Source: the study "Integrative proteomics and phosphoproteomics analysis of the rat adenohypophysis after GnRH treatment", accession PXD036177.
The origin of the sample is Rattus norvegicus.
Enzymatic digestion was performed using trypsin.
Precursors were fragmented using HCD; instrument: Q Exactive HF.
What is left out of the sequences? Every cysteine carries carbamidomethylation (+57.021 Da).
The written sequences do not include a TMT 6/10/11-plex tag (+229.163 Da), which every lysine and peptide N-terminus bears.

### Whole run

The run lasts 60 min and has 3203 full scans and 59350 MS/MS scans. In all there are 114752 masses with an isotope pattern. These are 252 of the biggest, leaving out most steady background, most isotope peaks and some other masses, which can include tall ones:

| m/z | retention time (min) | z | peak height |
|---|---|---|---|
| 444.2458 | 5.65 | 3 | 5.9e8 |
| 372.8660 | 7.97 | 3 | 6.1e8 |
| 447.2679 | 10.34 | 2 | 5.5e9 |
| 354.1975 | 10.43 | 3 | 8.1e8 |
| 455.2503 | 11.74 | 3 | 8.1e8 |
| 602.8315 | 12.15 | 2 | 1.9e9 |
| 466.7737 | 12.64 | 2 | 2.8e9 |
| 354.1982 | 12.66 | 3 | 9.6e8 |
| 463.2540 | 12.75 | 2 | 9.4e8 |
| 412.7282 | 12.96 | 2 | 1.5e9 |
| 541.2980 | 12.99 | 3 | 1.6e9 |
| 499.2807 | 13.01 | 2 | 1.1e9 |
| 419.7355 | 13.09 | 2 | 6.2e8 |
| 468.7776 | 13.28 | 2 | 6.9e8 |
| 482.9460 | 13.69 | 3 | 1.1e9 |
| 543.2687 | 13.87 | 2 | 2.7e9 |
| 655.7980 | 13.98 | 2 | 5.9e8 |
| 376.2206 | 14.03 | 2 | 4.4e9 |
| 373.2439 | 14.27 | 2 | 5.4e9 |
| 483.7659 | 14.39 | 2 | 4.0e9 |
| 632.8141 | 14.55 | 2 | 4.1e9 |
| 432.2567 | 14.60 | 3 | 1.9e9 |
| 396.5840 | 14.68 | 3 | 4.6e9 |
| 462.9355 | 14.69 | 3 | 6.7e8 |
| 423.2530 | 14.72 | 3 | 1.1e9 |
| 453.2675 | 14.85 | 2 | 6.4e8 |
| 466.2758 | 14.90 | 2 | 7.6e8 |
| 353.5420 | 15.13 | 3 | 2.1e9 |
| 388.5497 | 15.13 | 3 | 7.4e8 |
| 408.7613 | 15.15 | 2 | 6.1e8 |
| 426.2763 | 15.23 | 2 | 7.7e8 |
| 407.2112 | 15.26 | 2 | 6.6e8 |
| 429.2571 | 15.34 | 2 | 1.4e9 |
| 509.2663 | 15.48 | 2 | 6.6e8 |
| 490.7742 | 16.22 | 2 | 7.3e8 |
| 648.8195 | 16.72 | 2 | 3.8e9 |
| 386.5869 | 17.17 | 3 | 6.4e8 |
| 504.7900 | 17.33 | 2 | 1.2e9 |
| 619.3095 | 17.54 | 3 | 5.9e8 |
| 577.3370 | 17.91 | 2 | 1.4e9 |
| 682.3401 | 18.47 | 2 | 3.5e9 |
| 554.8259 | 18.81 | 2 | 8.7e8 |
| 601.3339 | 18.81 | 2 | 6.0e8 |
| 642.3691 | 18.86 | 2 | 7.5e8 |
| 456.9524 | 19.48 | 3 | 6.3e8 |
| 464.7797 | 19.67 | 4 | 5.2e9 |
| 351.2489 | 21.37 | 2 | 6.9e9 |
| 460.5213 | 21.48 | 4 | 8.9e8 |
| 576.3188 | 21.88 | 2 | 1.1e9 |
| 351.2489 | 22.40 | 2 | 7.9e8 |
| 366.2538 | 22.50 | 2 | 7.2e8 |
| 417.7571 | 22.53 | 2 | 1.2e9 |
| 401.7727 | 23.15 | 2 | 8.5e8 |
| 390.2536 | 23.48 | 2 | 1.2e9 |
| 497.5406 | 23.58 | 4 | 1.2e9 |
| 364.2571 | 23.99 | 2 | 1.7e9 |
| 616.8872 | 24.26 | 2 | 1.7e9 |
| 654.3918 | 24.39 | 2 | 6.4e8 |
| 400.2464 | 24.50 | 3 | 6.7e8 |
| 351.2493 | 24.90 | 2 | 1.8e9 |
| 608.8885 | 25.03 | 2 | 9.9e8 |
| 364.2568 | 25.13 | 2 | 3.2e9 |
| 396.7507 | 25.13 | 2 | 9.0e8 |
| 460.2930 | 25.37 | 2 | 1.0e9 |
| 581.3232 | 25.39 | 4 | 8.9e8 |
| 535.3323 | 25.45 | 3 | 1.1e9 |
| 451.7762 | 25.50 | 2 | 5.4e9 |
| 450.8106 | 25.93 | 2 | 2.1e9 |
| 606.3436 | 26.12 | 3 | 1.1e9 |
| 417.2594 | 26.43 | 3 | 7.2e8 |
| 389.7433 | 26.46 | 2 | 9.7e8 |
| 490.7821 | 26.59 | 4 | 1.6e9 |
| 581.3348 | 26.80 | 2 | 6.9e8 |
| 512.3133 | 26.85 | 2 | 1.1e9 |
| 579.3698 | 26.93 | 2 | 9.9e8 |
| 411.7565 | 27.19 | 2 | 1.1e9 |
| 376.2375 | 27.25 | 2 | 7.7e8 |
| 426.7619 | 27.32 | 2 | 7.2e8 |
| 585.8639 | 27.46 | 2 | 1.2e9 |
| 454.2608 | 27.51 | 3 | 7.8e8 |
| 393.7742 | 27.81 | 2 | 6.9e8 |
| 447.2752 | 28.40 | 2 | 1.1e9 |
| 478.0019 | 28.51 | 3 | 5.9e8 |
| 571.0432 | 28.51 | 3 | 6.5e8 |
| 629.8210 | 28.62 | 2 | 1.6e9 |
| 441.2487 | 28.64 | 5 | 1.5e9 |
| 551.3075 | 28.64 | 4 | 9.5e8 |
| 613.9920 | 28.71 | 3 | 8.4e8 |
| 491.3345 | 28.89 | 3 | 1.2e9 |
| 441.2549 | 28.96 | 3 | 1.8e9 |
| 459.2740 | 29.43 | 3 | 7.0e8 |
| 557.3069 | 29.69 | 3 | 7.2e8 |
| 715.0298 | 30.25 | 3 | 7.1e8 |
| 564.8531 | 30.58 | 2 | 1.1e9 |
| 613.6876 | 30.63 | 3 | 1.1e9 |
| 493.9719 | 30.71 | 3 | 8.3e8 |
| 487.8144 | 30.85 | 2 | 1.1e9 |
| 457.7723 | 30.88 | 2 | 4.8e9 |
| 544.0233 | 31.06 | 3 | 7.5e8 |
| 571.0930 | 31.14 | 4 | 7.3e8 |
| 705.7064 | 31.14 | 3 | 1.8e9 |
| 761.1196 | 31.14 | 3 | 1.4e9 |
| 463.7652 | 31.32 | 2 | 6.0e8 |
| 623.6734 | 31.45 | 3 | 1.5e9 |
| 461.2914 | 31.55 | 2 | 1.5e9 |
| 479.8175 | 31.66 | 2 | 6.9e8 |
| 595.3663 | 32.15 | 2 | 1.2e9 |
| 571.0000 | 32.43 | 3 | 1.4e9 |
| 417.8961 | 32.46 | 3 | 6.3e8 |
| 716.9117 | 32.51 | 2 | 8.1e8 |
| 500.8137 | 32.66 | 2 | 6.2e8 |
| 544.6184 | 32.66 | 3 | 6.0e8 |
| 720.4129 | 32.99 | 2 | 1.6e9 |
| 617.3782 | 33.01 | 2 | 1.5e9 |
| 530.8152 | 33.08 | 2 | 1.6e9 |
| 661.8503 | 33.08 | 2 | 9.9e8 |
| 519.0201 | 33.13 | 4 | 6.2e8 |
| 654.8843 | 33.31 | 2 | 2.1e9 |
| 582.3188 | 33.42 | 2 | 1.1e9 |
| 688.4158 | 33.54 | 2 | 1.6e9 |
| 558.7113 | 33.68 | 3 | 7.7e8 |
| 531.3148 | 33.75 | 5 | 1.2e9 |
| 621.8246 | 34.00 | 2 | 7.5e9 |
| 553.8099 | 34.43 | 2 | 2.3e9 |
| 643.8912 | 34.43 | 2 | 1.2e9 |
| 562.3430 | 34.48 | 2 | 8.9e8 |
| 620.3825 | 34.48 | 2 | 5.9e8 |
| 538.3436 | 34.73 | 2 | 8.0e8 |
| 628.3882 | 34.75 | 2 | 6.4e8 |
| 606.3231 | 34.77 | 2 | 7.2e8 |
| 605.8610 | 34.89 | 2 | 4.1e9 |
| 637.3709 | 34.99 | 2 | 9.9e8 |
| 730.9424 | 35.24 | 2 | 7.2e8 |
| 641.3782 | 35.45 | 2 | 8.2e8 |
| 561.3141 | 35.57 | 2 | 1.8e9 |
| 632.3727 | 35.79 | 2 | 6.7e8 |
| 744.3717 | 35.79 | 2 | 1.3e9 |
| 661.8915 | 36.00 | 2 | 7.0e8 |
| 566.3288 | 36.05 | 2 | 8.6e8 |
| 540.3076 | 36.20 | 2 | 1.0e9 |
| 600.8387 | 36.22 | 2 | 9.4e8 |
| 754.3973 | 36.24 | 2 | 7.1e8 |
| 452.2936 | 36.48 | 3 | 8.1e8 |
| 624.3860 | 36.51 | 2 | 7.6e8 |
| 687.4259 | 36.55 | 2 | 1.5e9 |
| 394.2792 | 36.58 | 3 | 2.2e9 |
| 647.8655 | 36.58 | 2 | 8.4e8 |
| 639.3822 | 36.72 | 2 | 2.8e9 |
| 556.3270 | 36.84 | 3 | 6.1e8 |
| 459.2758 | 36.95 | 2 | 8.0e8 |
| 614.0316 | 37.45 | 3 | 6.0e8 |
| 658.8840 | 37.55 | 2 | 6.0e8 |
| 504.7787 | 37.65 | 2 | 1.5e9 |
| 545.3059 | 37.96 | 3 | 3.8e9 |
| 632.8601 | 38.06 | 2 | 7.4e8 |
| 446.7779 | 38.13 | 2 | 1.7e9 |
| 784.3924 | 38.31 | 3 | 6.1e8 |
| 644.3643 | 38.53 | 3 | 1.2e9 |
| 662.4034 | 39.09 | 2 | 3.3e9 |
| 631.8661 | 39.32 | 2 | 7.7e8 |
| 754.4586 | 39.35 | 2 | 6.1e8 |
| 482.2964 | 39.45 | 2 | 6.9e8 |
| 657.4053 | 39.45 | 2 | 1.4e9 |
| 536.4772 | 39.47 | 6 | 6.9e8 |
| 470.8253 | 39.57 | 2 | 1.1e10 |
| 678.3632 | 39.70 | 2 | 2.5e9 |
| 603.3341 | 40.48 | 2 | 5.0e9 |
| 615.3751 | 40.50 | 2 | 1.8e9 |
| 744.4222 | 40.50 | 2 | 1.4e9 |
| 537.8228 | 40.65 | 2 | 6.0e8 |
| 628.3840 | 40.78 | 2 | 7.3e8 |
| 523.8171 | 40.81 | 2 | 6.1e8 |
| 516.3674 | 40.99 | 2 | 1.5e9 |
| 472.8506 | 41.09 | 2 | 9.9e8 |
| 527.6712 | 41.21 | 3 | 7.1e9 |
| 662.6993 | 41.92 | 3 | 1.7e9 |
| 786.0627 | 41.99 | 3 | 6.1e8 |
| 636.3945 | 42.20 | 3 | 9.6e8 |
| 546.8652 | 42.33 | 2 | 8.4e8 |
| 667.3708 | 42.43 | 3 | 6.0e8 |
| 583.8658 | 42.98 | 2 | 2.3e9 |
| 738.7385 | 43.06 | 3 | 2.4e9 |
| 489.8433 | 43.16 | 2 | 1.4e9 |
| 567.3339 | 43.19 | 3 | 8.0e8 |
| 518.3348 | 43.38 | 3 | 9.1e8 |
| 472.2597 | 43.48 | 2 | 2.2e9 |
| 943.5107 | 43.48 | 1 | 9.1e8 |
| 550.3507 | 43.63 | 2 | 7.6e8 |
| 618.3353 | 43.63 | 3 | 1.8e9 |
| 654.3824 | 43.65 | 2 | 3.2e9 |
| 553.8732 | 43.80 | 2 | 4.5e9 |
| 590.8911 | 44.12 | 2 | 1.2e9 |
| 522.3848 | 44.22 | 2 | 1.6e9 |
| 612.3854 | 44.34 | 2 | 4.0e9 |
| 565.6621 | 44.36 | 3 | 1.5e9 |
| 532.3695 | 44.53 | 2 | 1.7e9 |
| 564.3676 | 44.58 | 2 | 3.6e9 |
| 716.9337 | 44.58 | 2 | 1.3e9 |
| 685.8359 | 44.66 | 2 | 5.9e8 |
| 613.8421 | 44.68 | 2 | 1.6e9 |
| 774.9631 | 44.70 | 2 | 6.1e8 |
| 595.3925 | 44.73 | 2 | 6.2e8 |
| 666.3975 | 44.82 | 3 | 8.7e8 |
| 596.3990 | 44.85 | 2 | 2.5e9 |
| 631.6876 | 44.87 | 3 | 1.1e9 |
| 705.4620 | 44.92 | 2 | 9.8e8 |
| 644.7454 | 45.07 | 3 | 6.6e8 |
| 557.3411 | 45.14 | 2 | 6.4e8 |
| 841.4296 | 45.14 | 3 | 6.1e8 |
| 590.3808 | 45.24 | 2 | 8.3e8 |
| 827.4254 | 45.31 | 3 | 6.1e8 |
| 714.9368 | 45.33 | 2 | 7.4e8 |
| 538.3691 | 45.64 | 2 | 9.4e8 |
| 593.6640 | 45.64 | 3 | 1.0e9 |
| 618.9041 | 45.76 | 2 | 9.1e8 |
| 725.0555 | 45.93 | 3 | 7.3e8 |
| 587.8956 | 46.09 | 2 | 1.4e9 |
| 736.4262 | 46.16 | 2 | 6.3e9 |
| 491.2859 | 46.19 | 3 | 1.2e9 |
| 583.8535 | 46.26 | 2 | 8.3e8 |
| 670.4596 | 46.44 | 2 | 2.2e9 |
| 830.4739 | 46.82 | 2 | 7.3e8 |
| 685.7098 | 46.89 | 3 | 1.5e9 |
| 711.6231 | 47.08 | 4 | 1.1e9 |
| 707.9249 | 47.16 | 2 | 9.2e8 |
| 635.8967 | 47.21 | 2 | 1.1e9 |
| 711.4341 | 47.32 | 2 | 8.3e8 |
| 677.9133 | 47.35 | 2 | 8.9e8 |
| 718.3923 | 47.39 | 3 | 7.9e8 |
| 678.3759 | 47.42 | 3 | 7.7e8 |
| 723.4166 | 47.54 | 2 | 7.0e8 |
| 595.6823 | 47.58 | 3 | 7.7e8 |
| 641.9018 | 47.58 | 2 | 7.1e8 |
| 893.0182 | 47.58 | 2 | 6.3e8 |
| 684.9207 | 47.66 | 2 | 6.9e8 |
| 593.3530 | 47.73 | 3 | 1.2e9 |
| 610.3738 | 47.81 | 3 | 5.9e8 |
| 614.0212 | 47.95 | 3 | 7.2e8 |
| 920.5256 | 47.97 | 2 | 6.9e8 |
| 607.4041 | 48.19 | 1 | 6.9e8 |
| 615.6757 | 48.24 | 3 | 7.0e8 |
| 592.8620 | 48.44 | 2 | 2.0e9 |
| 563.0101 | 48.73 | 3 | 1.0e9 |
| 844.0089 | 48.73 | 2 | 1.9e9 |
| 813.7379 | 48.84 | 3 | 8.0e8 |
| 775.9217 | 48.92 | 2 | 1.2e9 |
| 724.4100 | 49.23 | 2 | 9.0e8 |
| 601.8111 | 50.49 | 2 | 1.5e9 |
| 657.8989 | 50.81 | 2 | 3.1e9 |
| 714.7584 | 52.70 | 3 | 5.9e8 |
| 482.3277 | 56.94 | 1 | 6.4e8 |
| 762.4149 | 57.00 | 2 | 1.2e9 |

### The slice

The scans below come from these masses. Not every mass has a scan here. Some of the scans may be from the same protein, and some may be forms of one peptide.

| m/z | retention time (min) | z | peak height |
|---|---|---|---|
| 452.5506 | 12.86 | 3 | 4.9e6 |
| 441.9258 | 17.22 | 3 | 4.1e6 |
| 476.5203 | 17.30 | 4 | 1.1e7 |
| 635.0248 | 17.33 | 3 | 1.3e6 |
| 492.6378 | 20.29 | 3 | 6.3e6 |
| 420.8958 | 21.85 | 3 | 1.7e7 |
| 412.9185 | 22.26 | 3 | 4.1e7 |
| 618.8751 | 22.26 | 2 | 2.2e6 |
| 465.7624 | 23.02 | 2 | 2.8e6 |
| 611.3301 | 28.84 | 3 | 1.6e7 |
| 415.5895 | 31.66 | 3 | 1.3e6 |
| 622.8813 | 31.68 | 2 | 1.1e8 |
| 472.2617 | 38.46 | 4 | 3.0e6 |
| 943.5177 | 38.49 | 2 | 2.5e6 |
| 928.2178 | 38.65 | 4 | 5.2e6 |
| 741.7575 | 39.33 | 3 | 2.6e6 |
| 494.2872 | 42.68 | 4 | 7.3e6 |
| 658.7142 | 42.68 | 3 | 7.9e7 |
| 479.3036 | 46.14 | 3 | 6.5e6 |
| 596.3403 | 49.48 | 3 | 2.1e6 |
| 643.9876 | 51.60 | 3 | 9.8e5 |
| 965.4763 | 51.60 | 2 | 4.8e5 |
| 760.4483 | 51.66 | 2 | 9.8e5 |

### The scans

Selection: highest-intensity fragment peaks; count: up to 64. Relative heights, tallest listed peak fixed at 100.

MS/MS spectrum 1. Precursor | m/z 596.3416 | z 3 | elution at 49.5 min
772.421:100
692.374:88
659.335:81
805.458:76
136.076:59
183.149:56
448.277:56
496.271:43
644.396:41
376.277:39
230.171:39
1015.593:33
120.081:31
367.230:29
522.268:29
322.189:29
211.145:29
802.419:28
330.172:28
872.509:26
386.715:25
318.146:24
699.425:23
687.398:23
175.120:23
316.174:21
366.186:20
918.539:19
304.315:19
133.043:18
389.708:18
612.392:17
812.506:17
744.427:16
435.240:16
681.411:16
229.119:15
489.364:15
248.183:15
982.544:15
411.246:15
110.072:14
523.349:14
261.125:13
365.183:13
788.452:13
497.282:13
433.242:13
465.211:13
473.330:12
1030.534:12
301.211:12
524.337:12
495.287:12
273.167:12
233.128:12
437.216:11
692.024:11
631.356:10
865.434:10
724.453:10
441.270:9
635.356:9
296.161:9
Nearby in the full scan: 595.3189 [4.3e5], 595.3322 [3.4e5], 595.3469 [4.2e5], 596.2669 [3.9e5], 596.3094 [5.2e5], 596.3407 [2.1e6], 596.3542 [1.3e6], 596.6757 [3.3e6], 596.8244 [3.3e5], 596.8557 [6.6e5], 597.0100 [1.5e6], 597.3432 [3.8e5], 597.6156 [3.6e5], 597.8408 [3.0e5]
Annotation:
mz,ion
136.076,Imm-Y
448.277,b2
496.271,y12+++
644.396,b4
230.171,cleaved tag
120.081,Imm-F
802.419,y6
872.509,b6
687.398,y5
175.120,y1
411.246,y3
110.072,Imm-H
1030.534,y8
301.211,b1
524.337,y4
441.270,int. VLDI
Candidate peptides:
* AFPVLDIDYLHVR: 0.99
Protein: Sodium/hydrogen exchanger 1 (Slc9a1, P26431)

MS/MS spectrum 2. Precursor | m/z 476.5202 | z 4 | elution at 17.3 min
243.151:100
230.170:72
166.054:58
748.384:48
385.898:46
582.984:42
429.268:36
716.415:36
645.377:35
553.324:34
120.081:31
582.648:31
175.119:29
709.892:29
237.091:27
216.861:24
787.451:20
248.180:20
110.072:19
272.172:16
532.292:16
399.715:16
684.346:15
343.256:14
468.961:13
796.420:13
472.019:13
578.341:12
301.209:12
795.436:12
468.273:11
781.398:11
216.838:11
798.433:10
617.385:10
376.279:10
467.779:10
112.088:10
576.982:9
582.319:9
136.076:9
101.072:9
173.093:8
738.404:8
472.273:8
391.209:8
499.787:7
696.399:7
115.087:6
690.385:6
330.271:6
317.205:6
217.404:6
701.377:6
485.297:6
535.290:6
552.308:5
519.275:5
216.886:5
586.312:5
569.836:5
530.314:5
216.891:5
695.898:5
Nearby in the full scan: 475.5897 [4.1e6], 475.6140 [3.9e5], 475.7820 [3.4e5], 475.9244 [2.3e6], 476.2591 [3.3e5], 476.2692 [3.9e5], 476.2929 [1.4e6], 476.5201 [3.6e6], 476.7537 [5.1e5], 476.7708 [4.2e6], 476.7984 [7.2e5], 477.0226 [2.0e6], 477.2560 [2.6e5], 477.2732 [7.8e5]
Annotation:
mz,ion
243.151,y4++
230.170,cleaved tag
748.384,b5
385.898,y8+++
429.268,b2
645.377,b8++
553.324,b6++
120.081,Imm-F
175.119,y1
709.892,b9++
272.172,y2
399.715,y7++
684.346,y6-NH3
472.019,parent-H2O++++
578.341,y8++
301.209,b1
468.273,y4-NH3
781.398,y7-NH3
798.433,y7
112.088,Imm-R-NH3
576.982,b12+++
101.072,Imm-Q
738.404,b10++
472.273,parent-H2O++++ M+1
701.377,y6
485.297,y4
569.836,y8-NH3++
530.314,int. GDK
Candidate peptides:
* AQFGDKPSEGRPR: 0.99
Protein: DNA-directed RNA polymerases I, II, and III subunit RPABC1 (Polr2e, B0BNE2)

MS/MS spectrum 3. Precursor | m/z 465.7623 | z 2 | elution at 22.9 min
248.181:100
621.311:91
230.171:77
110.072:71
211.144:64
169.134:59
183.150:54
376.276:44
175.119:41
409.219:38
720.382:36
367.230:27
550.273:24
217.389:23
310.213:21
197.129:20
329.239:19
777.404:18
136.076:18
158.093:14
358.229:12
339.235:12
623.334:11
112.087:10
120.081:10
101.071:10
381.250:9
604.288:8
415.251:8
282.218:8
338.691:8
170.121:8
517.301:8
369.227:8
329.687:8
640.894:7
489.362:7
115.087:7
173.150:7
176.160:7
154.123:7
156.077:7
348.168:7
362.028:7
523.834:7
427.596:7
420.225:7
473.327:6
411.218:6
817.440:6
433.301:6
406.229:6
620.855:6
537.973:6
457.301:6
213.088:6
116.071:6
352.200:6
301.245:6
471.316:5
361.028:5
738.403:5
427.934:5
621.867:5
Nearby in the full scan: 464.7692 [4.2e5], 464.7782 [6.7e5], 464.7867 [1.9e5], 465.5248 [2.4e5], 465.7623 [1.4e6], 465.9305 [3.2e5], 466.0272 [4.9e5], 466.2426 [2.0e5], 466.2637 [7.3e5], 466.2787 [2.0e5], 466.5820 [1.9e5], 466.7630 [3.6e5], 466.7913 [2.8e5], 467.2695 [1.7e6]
Annotation: none made
Candidate peptides: unassigned

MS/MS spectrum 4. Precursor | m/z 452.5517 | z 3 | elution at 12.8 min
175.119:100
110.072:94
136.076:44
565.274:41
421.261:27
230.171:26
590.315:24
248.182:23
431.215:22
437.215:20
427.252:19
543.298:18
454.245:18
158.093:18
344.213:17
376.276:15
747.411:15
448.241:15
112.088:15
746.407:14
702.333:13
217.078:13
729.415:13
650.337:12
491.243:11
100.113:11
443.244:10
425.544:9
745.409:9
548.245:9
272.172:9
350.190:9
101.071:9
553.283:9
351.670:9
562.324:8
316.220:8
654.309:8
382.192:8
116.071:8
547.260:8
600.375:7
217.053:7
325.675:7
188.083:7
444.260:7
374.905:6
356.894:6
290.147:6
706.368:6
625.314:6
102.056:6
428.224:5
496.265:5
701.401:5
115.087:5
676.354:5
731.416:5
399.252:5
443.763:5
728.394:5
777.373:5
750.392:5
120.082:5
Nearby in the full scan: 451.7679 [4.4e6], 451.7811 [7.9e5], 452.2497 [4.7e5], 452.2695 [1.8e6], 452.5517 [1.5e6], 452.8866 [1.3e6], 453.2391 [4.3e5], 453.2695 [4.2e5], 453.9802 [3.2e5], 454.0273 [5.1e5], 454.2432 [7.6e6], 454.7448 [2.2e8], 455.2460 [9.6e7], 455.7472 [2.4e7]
Annotation:
mz,ion
175.119,y1
110.072,Imm-H
136.076,Imm-Y
565.274,y4
230.171,cleaved tag
590.315,b3-CH4SO
431.215,parent-CH4SO+++
437.215,y3
427.252,b2-CH4SO
158.093,y1-NH3
344.213,b1
112.088,Imm-R-NH3
702.333,y5
548.245,y4-NH3
101.071,Imm-Q
351.670,y5++
316.220,a1
654.309,b3
547.260,y4-H2O
290.147,y2
120.082,Imm-F
Candidate peptides:
* NM[Oxidation]YHQFDR: 0.99
Protein: Phosphatidylinositol-3,5-bisphosphate 3-phosphatase MTMR6 (Mtmr6, A0A0G2JXT6)

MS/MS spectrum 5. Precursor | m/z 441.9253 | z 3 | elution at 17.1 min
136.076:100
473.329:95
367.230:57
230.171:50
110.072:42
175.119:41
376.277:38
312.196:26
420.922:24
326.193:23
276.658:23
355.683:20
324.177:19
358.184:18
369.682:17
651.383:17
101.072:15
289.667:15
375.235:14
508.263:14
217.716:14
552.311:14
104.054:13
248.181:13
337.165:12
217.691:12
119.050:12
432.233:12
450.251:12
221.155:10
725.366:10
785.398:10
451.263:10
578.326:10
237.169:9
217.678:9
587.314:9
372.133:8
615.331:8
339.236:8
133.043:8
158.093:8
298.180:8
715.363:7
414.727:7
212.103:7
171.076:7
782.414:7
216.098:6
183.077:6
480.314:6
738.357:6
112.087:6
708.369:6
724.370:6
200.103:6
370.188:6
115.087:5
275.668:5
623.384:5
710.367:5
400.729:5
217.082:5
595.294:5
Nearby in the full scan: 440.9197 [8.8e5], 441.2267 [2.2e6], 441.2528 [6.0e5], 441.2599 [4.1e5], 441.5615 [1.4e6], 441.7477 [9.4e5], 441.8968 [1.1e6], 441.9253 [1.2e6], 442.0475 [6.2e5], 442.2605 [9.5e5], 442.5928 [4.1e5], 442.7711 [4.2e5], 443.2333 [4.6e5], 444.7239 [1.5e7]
Annotation:
mz,ion
473.329,y2
367.230,b1
230.171,cleaved tag
110.072,Imm-H
376.277,y1
369.682,b4++
289.667,b3++
578.326,b3
237.169,y2++
372.133,int. PNC
339.236,a1
133.043,Imm-C(cam)
738.357,b4
710.367,a4
Candidate peptides:
* HPNCLPK: 0.95
Protein: Phosphatidylinositol 4-phosphate 3-kinase C2 domain-containing subunit alpha (Pik3c2a, D3ZTF6)

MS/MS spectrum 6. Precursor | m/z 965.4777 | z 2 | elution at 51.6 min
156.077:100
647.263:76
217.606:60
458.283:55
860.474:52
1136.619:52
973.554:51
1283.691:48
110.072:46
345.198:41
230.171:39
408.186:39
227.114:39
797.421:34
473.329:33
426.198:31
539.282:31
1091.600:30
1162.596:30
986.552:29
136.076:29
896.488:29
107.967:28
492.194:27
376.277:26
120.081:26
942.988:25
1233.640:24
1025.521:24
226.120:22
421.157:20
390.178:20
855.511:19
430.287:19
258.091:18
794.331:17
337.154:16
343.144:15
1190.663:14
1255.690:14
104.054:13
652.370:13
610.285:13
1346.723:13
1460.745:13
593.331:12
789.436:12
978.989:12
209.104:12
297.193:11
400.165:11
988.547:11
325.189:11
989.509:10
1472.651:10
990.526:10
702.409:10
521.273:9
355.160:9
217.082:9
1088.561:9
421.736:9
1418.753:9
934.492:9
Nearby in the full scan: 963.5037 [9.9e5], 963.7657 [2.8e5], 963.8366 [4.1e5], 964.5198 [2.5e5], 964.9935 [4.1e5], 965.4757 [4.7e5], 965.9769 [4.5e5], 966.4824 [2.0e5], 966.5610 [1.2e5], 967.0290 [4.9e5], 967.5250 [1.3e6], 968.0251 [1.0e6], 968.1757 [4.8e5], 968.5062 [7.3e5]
Annotation:
mz,ion
156.077,y1
647.263,y5
458.283,b2
860.474,b6
1136.619,b8
973.554,b7
1283.691,b9
110.072,Imm-H
345.198,b1
230.171,cleaved tag
227.114,y2
136.076,Imm-Y
492.194,int. PCYA
120.081,Imm-F
421.157,int. PCY
390.178,y3
430.287,a2
258.091,int. PC
794.331,y6
1255.690,a9
789.436,b5
209.104,y2-H2O
702.409,b4
Candidate peptides:
* DIPFSAIYFPCYAH: 0.99
Protein: Electrogenic aspartate/glutamate antiporter SLC25A13, mitochondrial (Slc25a13, F1LZW6)

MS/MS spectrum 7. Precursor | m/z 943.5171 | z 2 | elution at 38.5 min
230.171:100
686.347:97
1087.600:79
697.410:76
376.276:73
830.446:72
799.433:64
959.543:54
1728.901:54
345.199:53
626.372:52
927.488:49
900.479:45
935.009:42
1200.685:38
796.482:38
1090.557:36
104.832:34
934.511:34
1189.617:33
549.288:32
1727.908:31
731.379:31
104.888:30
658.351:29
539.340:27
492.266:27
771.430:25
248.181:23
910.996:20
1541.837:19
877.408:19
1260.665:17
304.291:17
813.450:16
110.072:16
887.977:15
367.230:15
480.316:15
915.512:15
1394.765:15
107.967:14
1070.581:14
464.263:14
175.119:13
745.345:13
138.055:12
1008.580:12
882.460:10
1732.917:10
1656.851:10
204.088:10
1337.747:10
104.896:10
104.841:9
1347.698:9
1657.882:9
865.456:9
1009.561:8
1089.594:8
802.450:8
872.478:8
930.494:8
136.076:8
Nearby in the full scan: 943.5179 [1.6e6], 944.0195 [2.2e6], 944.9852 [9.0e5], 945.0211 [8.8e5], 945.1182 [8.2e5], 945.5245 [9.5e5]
Annotation:
mz,ion
230.171,cleaved tag
686.347,b4
1087.600,y7
697.410,y4
376.276,y1
799.433,b5
959.543,y6
345.199,b1
626.372,y3
927.488,b6
935.009,parent-NH3++
1200.685,y8
796.482,y5
1090.557,b7
934.511,parent-H2O++
1189.617,b8
549.288,b3
658.351,a4
539.340,y2
492.266,b2
1541.837,y11
1260.665,b9
110.072,Imm-H
1394.765,y10
1070.581,y7-NH3
1337.747,y9
1347.698,b10
136.076,Imm-Y
Candidate peptides:
* DFGHIQYVASYK: 0.99
Protein: Lactadherin (Mfge8, P70490)

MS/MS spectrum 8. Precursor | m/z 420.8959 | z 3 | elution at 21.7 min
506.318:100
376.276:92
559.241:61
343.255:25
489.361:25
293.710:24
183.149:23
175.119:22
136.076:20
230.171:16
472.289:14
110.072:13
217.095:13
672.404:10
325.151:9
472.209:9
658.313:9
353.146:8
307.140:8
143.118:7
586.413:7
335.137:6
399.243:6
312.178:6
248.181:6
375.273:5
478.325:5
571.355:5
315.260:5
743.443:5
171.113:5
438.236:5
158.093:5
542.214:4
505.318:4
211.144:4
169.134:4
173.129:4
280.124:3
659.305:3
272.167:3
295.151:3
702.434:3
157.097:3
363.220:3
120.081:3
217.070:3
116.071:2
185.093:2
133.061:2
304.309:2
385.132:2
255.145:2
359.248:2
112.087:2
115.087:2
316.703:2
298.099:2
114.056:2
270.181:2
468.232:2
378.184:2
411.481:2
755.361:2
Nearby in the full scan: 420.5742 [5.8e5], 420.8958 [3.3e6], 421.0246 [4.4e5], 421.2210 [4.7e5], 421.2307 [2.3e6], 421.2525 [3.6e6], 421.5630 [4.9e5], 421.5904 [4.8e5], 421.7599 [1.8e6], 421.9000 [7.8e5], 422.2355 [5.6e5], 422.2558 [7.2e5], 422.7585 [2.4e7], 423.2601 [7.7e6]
Annotation:
mz,ion
506.318,b2
559.241,y4
343.255,b1
175.119,y1
136.076,Imm-Y
230.171,cleaved tag
110.072,Imm-H
472.209,y3
658.313,y5
312.178,y2
478.325,a2
315.260,a1
158.093,y1-NH3
542.214,y4-NH3
280.124,y4++
295.151,y2-NH3
702.434,b4
385.132,int. SCH
112.087,Imm-R-NH3
298.099,int. CH
378.184,y6++
755.361,y6
Candidate peptides:
* LYPVSCHR: 0.99
Protein: Lactadherin (Mfge8, P70490)

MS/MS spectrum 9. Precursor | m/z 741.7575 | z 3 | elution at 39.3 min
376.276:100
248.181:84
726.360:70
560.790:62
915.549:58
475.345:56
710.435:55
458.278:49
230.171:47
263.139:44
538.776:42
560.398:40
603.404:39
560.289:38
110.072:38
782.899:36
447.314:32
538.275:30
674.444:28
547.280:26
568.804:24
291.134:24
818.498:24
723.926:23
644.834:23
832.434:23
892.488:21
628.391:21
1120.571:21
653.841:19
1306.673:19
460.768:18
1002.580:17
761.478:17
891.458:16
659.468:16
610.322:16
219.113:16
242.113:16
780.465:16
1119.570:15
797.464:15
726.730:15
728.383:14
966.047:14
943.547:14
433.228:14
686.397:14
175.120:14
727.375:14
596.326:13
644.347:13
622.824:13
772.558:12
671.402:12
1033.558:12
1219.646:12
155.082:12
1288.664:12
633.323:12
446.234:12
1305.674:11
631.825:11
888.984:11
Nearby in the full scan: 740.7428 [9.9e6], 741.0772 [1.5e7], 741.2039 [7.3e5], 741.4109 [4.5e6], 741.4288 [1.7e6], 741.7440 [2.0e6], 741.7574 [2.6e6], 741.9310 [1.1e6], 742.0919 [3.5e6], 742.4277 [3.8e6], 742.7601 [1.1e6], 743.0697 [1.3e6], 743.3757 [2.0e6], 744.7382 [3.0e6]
Annotation:
mz,ion
376.276,y1
726.360,b8++
230.171,cleaved tag
560.398,y3
560.289,b5-NH3++
782.899,b9++
447.314,y2
568.804,b5++
832.434,b10++
1120.571,b5-NH3 M+1
460.768,b3++
659.468,y4
1119.570,b5-NH3
772.558,y5
633.323,b6++
888.984,b11++
Candidate peptides:
* W[Dioxidation]KDTDEADLVLAK: 0.90
Protein: Cbx5 protein (Cbx5, B2RYU7)

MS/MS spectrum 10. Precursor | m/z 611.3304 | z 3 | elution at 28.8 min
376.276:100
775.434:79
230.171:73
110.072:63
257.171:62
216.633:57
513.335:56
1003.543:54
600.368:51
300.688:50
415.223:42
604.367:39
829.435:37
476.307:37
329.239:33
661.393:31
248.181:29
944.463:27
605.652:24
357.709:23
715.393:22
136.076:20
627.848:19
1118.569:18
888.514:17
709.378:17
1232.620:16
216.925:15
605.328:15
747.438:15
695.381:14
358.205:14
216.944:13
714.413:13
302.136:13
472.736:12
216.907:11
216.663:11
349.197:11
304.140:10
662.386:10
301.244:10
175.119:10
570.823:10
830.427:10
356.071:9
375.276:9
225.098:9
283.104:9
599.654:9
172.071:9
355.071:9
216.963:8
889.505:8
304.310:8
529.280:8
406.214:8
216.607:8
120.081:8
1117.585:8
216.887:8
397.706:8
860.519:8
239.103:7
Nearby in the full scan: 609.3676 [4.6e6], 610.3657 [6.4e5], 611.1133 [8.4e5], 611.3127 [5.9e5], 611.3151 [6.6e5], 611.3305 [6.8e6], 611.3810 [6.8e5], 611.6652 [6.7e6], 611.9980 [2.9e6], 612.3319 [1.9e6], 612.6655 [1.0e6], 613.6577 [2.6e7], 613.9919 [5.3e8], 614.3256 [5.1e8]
Annotation:
mz,ion
376.276,y1
775.434,b5
230.171,cleaved tag
110.072,Imm-H
257.171,y2++
513.335,y2
1003.543,b7
600.368,y3
300.688,y3++
415.223,y5++
604.367,b3
829.435,y5
476.307,b2
329.239,b1
661.393,b4
944.463,y6
605.652,parent-NH3+++
357.709,y4++
1118.569,b8
888.514,b6
1232.620,b9
605.328,parent-H2O+++
747.438,a5
714.413,y4
472.736,y6++
349.197,y4-NH3++
301.244,a1
225.098,int. SH
172.071,int. GN
529.280,y7++
406.214,y5-H2O++
120.081,Imm-F
860.519,a6
Candidate peptides:
* VFQGNLDN[Deamidated]NSHK: 0.70
* VFQGNLDNN[Deamidated]SHK: 0.30
Protein: Lactadherin (Mfge8, P70490)

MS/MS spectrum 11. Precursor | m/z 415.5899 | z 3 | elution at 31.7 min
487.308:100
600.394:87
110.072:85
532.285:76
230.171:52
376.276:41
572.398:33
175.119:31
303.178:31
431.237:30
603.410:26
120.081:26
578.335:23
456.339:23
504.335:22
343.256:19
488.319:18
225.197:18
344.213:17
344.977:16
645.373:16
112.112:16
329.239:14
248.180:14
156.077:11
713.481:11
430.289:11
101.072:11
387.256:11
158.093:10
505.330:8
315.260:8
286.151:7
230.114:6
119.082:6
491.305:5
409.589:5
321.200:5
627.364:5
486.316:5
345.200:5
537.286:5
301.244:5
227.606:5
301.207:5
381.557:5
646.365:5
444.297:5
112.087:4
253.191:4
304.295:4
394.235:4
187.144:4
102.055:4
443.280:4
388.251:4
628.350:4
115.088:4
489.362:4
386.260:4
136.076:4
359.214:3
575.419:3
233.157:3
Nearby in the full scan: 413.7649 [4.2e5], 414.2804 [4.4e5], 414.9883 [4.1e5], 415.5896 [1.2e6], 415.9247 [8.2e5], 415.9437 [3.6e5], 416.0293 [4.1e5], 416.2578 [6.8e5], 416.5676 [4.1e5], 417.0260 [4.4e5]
Annotation:
mz,ion
487.308,b3
600.394,b4
532.285,y5
230.171,cleaved tag
572.398,a4
175.119,y1
303.178,y3
431.237,y4
645.373,y6
329.239,b1
713.481,b5
430.289,b2
101.072,Imm-Q
158.093,y1-NH3
286.151,y3-NH3
230.114,int. TQ
409.589,parent-H2O+++
627.364,y6-H2O
301.244,a1
112.087,Imm-R-NH3
Candidate peptides:
* VTGIITQGAR: 0.99
Protein: Lactadherin (Mfge8, P70490)

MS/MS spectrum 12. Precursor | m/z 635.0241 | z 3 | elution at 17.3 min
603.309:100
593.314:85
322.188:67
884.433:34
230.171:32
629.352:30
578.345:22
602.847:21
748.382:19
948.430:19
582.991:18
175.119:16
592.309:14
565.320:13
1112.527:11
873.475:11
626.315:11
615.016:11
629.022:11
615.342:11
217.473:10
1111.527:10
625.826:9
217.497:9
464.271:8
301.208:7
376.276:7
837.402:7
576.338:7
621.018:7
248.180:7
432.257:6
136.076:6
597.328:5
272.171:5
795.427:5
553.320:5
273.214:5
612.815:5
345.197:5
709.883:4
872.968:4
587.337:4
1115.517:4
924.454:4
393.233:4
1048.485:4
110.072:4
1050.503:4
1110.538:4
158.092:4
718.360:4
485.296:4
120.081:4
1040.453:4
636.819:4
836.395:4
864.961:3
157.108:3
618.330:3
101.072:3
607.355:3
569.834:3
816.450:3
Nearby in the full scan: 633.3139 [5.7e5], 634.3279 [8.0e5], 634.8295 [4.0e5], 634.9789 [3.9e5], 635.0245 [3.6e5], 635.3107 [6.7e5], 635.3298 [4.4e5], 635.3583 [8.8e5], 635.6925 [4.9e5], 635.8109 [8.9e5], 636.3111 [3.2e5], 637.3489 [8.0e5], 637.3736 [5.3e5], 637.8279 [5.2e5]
Same neutral mass as scan 2, at another charge and at about the same time. Shared peaks include scan 2's b1, b5, b6++, b9++, y1, y2, y4 and y8++.
Annotation:
mz,ion
230.171,cleaved tag
629.352,parent-NH3+++
578.345,y8++
748.382,b5
175.119,y1
629.022,parent-H2O+++
615.342,b4-H2O
301.208,b1
576.338,b3
272.171,y2
553.320,b6++
273.214,a1
709.883,b9++
158.092,y1-NH3
485.296,y4
120.081,Imm-F
864.961,b12++
157.108,y1-H2O
101.072,Imm-Q
569.834,y8-NH3++
816.450,b11++
Candidate peptides:
* AQFGDKPSEGRPR: 0.99
Protein: DNA-directed RNA polymerases I, II, and III subunit RPABC1 (Polr2e, B0BNE2)

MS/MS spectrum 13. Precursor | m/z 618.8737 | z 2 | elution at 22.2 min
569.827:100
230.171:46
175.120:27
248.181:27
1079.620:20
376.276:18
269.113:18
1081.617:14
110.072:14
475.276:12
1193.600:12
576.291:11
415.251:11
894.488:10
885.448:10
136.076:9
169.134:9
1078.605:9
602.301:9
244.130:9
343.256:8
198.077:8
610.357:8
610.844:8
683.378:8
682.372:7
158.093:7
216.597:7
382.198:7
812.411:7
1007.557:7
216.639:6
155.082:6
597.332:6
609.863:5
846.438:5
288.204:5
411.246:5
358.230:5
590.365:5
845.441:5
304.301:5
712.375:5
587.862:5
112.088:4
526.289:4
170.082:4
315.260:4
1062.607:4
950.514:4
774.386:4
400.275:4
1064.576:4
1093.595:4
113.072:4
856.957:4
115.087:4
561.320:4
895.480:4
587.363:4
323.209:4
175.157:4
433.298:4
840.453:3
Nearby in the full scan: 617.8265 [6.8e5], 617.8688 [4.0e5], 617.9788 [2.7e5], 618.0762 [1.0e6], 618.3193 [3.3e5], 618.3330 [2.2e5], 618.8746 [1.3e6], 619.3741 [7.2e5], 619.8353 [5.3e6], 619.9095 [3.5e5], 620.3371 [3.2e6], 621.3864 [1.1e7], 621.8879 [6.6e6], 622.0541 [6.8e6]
Annotation:
mz,ion
230.171,cleaved tag
175.120,y1
110.072,Imm-H
475.276,b7++
894.488,y8
343.256,b1
610.357,parent-NH3++
158.093,y1-NH3
609.863,parent-H2O++
288.204,y2
411.246,b6++
112.088,Imm-R-NH3
315.260,a1
400.275,b2
Candidate peptides:
* LGLGHNQIR: 0.98
Protein: Biglycan (Bgn, P47853)

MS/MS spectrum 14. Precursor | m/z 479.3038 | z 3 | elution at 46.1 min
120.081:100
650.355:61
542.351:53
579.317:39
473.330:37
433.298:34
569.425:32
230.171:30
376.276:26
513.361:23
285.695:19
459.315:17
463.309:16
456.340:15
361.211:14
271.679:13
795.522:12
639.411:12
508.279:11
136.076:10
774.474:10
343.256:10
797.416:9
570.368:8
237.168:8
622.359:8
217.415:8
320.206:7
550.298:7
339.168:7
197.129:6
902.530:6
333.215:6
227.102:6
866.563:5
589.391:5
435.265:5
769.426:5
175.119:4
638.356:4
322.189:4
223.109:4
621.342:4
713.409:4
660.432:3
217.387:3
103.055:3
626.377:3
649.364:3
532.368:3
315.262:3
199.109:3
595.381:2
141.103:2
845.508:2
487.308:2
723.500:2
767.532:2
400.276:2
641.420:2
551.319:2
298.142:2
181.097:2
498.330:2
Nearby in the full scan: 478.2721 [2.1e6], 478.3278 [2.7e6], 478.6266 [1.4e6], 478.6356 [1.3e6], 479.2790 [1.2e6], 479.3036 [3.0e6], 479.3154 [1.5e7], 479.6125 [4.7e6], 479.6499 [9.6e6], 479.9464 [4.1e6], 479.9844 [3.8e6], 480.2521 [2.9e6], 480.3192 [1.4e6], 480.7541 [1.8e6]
Annotation:
mz,ion
230.171,cleaved tag
376.276,y1
513.361,b3
463.309,y2
456.340,b2
136.076,Imm-Y
343.256,b1
713.409,y4
626.377,y3
315.262,a1
723.500,b5
Candidate peptides:
* ILGPLSYSK: 0.90
Protein: Lumican (Lum, P51886)

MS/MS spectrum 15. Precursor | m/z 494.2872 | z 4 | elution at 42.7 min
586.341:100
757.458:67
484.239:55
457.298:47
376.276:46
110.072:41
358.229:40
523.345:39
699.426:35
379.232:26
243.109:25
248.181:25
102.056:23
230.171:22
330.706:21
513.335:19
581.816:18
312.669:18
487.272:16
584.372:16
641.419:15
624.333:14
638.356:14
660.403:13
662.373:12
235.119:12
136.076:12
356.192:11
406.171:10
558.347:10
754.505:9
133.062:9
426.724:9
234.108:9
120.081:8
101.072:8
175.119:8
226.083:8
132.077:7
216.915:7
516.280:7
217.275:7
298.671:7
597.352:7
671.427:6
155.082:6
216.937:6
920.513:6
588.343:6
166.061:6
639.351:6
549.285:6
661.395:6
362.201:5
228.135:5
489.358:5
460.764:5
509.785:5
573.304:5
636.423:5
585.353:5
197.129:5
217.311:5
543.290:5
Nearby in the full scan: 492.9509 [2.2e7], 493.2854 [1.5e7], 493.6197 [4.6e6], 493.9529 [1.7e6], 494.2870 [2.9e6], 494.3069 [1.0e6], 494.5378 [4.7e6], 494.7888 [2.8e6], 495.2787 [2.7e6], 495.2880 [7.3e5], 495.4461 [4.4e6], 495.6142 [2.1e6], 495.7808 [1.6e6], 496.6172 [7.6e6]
Annotation:
mz,ion
586.341,b3
757.458,y4
457.298,b2
376.276,y1
110.072,Imm-H
358.229,b1
523.345,y2
699.426,b4
379.232,y4++
243.109,int. NQ
102.056,Imm-E
230.171,cleaved tag
330.706,y3++
581.816,y7++
638.356,y8++
660.403,y3
235.119,int. PH
136.076,Imm-Y
356.192,int. LNQ
406.171,int. NQY
558.347,a3
120.081,Imm-F
101.072,Imm-Q
516.280,y6-NH3++
671.427,a4
920.513,y5
228.135,int. LN
460.764,y5++
573.304,y7-NH3++
Candidate peptides:
* QVEILNQYPHFK: 0.99
Protein: Epoxide hydrolase 1 (Ephx1, P07687)

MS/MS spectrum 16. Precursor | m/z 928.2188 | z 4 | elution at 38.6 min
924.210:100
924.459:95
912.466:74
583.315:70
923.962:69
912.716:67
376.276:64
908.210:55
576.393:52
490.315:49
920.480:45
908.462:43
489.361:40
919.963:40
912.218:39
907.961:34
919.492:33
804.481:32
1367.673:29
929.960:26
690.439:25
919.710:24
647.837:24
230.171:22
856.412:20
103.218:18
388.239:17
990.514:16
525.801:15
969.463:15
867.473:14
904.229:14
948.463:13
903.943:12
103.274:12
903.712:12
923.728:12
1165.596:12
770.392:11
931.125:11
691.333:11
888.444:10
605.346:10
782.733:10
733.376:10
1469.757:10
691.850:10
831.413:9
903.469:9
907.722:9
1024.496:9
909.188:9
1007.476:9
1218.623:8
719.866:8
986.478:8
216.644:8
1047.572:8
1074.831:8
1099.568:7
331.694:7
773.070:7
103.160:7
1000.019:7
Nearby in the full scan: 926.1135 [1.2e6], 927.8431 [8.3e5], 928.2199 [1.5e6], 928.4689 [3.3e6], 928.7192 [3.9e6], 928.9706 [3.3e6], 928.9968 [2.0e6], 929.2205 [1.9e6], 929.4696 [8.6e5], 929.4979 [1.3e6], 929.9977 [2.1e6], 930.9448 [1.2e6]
Annotation:
mz,ion
924.210,parent-NH3++++ M+1
924.459,parent-NH3++++ M+2
912.466,parent-CH4SO++++ M+1
583.315,b7++
923.962,parent-NH3++++
912.716,parent-CH4SO++++ M+2
376.276,y1
576.393,y3
489.361,y2
912.218,parent-CH4SO++++
804.481,y5
690.439,y4
647.837,b8++
230.171,cleaved tag
856.412,b13++
525.801,b6++
969.463,b21+++
770.392,b11++
931.125,b20+++
888.444,b19+++
733.376,b15+++
831.413,b17+++
1007.476,b22+++
1218.623,y9
719.866,b10++
1047.572,y7
1099.568,b15++
331.694,b3++
1000.019,y13++
Candidate peptides:
* RFEFIQDESGTGDKEFM[Oxidation]GNQDNNSLK: 0.98
Protein: Lactadherin (Mfge8, P70490)

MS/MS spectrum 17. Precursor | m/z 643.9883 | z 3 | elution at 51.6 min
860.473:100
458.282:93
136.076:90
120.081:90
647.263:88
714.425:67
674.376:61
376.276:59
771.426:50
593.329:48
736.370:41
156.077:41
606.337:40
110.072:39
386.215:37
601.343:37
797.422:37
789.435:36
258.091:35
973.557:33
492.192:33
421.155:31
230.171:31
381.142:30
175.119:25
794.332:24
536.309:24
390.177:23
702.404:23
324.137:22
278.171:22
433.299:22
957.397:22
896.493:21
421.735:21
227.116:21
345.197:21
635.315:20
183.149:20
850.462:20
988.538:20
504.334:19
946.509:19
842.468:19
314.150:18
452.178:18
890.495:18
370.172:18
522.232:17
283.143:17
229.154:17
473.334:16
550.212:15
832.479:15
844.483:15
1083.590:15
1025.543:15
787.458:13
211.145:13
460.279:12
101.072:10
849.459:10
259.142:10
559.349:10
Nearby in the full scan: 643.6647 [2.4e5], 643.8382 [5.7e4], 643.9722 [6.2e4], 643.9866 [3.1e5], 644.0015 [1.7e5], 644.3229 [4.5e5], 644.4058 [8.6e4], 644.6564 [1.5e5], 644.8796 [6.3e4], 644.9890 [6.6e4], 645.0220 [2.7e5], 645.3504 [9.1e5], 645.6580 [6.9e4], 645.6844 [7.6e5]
Same neutral mass as scan 6, in a different charge state and at about the same time. The peaks in common include scan 6's b5, b6, b7, y1, y2, y3, y5 and y6.
Annotation:
mz,ion
860.473,b6
458.282,b2
136.076,Imm-Y
120.081,Imm-F
647.263,y5
771.426,b5-H2O
156.077,y1
110.072,Imm-H
789.435,b5
258.091,int. PC
973.557,b7
492.192,int. PCYA
421.155,int. PCY
230.171,cleaved tag
794.332,y6
390.177,y3
702.404,b4
324.137,y5++
957.397,y7
227.116,y2
345.197,b1
183.149,int. IP-CO
842.468,b6-H2O
550.212,y4
832.479,a6
211.145,int. IP
Candidate peptides:
* DIPFSAIYFPCYAH: 0.99
Protein: Electrogenic aspartate/glutamate antiporter SLC25A13, mitochondrial (Slc25a13, F1LZW6)

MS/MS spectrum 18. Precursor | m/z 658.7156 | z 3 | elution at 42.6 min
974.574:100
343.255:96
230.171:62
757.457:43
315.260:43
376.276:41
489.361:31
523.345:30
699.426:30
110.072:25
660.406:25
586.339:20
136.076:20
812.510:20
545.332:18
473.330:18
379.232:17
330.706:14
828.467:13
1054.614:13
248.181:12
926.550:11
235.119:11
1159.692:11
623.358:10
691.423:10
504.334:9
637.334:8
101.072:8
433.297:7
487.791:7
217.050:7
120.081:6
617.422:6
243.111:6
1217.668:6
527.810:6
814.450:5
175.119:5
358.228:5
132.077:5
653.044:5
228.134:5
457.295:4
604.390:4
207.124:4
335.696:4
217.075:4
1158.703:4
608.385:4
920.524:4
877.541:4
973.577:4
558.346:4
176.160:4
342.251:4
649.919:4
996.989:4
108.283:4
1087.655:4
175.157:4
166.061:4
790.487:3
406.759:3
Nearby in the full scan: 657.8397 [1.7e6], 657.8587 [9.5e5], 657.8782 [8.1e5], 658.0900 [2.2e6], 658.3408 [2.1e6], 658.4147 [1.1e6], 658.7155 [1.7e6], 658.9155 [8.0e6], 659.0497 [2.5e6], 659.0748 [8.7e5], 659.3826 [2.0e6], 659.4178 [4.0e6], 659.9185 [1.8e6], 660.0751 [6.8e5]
The same neutral mass as scan 15, in a different charge state and at about the same time. Recurring here: that scan's b4, y1, y2, y3, y3++, y4, y4++ and y5.
Annotation:
mz,ion
230.171,cleaved tag
757.457,y4
376.276,y1
523.345,y2
699.426,b4
110.072,Imm-H
660.406,y3
586.339,b3
136.076,Imm-Y
812.510,b5
379.232,y4++
330.706,y3++
1054.614,b7
926.550,b6
101.072,Imm-Q
120.081,Imm-F
1217.668,b8
358.228,b1
653.044,parent-NH3+++
457.295,b2
920.524,y5
558.346,a3
Candidate peptides:
* QVEILNQYPHFK: 0.99
Protein: Epoxide hydrolase 1 (Ephx1, P07687)

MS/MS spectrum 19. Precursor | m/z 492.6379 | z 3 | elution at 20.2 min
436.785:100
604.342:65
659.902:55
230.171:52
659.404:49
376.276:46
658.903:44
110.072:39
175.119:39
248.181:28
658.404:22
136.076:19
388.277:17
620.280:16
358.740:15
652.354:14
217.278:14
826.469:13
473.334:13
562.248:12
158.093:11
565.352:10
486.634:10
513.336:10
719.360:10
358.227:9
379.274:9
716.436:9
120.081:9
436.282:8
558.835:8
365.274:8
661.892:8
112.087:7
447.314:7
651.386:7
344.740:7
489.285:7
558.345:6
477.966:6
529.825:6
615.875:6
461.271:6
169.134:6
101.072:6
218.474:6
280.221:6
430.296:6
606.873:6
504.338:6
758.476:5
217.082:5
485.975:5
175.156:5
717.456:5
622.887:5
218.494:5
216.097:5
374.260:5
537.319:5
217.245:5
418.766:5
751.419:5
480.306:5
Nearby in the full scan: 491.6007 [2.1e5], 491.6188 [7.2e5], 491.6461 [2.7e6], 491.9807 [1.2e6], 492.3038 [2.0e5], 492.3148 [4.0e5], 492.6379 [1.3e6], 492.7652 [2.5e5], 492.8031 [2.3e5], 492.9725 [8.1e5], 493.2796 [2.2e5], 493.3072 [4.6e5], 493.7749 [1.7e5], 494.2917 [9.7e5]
Annotation:
mz,ion
436.785,b4++
604.342,y6
230.171,cleaved tag
175.119,y1
158.093,y1-NH3
565.352,b7++
486.634,parent-H2O+++
719.360,y7
379.274,b3++
112.087,Imm-R-NH3
651.386,b9++
529.825,b6++
615.875,b8++
606.873,b8-H2O++
480.306,b5++
Candidate peptides:
* KGLN[Deamidated]SVATAR: 0.99
Protein: Epoxide hydrolase 1 (Ephx1, P07687)

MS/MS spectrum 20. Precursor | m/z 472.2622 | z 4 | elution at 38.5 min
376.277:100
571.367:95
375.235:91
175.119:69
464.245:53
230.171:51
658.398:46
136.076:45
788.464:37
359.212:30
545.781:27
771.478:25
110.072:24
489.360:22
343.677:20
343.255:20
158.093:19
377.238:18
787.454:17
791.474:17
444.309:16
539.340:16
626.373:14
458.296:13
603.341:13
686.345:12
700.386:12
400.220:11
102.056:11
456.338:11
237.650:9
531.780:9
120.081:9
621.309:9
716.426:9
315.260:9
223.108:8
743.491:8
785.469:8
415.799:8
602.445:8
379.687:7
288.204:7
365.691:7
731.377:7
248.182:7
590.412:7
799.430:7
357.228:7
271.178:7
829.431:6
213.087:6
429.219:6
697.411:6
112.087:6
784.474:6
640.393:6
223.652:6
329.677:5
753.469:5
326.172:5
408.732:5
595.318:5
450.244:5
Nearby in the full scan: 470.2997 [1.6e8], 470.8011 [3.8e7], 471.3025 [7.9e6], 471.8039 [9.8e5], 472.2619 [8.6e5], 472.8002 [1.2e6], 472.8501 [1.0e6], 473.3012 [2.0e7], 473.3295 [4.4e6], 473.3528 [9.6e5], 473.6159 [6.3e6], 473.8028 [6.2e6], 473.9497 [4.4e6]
Same neutral mass as scan 7, in a different charge state and at about the same time. Shared peaks include that scan's b4, b5, y1, y2, y3 and y4.
Annotation:
mz,ion
376.277,y1
464.245,b6++
230.171,cleaved tag
136.076,Imm-Y
545.781,b7++
110.072,Imm-H
343.677,b4++
539.340,y2
626.373,y3
686.345,b4
400.220,b5++
120.081,Imm-F
799.430,b5
697.411,y4
595.318,b8++
Candidate peptides:
* DFGHIQYVASYK: 0.98
Protein: Lactadherin (Mfge8, P70490)

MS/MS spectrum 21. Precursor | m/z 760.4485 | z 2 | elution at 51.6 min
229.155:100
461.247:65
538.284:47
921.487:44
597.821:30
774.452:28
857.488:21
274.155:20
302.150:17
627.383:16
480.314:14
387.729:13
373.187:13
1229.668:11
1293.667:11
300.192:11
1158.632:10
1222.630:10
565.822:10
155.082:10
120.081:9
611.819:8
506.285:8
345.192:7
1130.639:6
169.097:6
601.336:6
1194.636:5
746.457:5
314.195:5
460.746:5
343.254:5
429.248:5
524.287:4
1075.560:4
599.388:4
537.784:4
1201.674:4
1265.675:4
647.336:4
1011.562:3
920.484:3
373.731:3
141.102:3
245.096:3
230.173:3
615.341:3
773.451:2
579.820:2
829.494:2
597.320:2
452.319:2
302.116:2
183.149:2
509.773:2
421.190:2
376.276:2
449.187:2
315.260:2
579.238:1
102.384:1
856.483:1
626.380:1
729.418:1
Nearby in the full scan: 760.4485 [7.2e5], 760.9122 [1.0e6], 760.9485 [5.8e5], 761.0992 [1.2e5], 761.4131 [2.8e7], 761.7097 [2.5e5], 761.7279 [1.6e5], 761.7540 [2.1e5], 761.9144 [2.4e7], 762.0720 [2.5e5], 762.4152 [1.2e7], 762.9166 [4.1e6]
Annotation: none made
Candidate peptides: unassigned

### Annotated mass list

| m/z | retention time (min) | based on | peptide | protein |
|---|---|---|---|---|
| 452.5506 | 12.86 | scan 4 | NM[Oxidation]YHQFDR | Mtmr6 |
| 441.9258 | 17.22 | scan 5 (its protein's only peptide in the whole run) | HPNCLPK | Pik3c2a (rests on one peptide) |
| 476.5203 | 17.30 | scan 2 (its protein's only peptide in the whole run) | AQFGDKPSEGRPR | Polr2e (rests on one peptide) |
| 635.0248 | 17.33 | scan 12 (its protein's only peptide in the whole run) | AQFGDKPSEGRPR | Polr2e (rests on one peptide) |
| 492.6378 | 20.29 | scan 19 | KGLN[Deamidated]SVATAR | Ephx1 |
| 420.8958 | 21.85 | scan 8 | LYPVSCHR | Mfge8 |
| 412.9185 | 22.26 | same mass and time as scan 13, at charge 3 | LGLGHNQIR | Bgn |
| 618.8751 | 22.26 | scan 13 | LGLGHNQIR | Bgn |
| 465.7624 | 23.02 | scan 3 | unlabelled | - |
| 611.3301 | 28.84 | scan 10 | VFQGNLDN[Deamidated]NSHK (site uncertain) | Mfge8 |
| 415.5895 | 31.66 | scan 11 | VTGIITQGAR | Mfge8 |
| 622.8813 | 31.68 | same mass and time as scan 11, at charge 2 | VTGIITQGAR | Mfge8 |
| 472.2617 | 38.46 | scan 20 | DFGHIQYVASYK | Mfge8 |
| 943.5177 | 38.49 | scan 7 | DFGHIQYVASYK | Mfge8 |
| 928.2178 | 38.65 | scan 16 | RFEFIQDESGTGDKEFM[Oxidation]GNQDNNSLK | Mfge8 |
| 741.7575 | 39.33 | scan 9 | W[Dioxidation]KDTDEADLVLAK | Cbx5 |
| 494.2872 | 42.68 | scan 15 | QVEILNQYPHFK | Ephx1 |
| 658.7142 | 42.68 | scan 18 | QVEILNQYPHFK | Ephx1 |
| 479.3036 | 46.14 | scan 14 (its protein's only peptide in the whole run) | ILGPLSYSK | Lum (rests on one peptide) |
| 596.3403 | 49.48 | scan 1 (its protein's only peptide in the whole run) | AFPVLDIDYLHVR | Slc9a1 (rests on one peptide) |
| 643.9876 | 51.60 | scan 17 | DIPFSAIYFPCYAH | Slc25a13 |
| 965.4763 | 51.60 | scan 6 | DIPFSAIYFPCYAH | Slc25a13 |
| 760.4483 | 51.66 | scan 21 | unlabelled | - |

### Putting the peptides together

- Scans 7, 8, 10, 11, 16 and 20: 5 peptides of Lactadherin (Mfge8, P70490). These scans cover residues 209-234, 249-256, 341-362 and 383-394 of its 427 residues.
- Scans 15, 18 and 19: 2 peptides of Epoxide hydrolase 1 (Ephx1, P07687). These scans cover residues 106-117 and 197-206 of its 455 residues.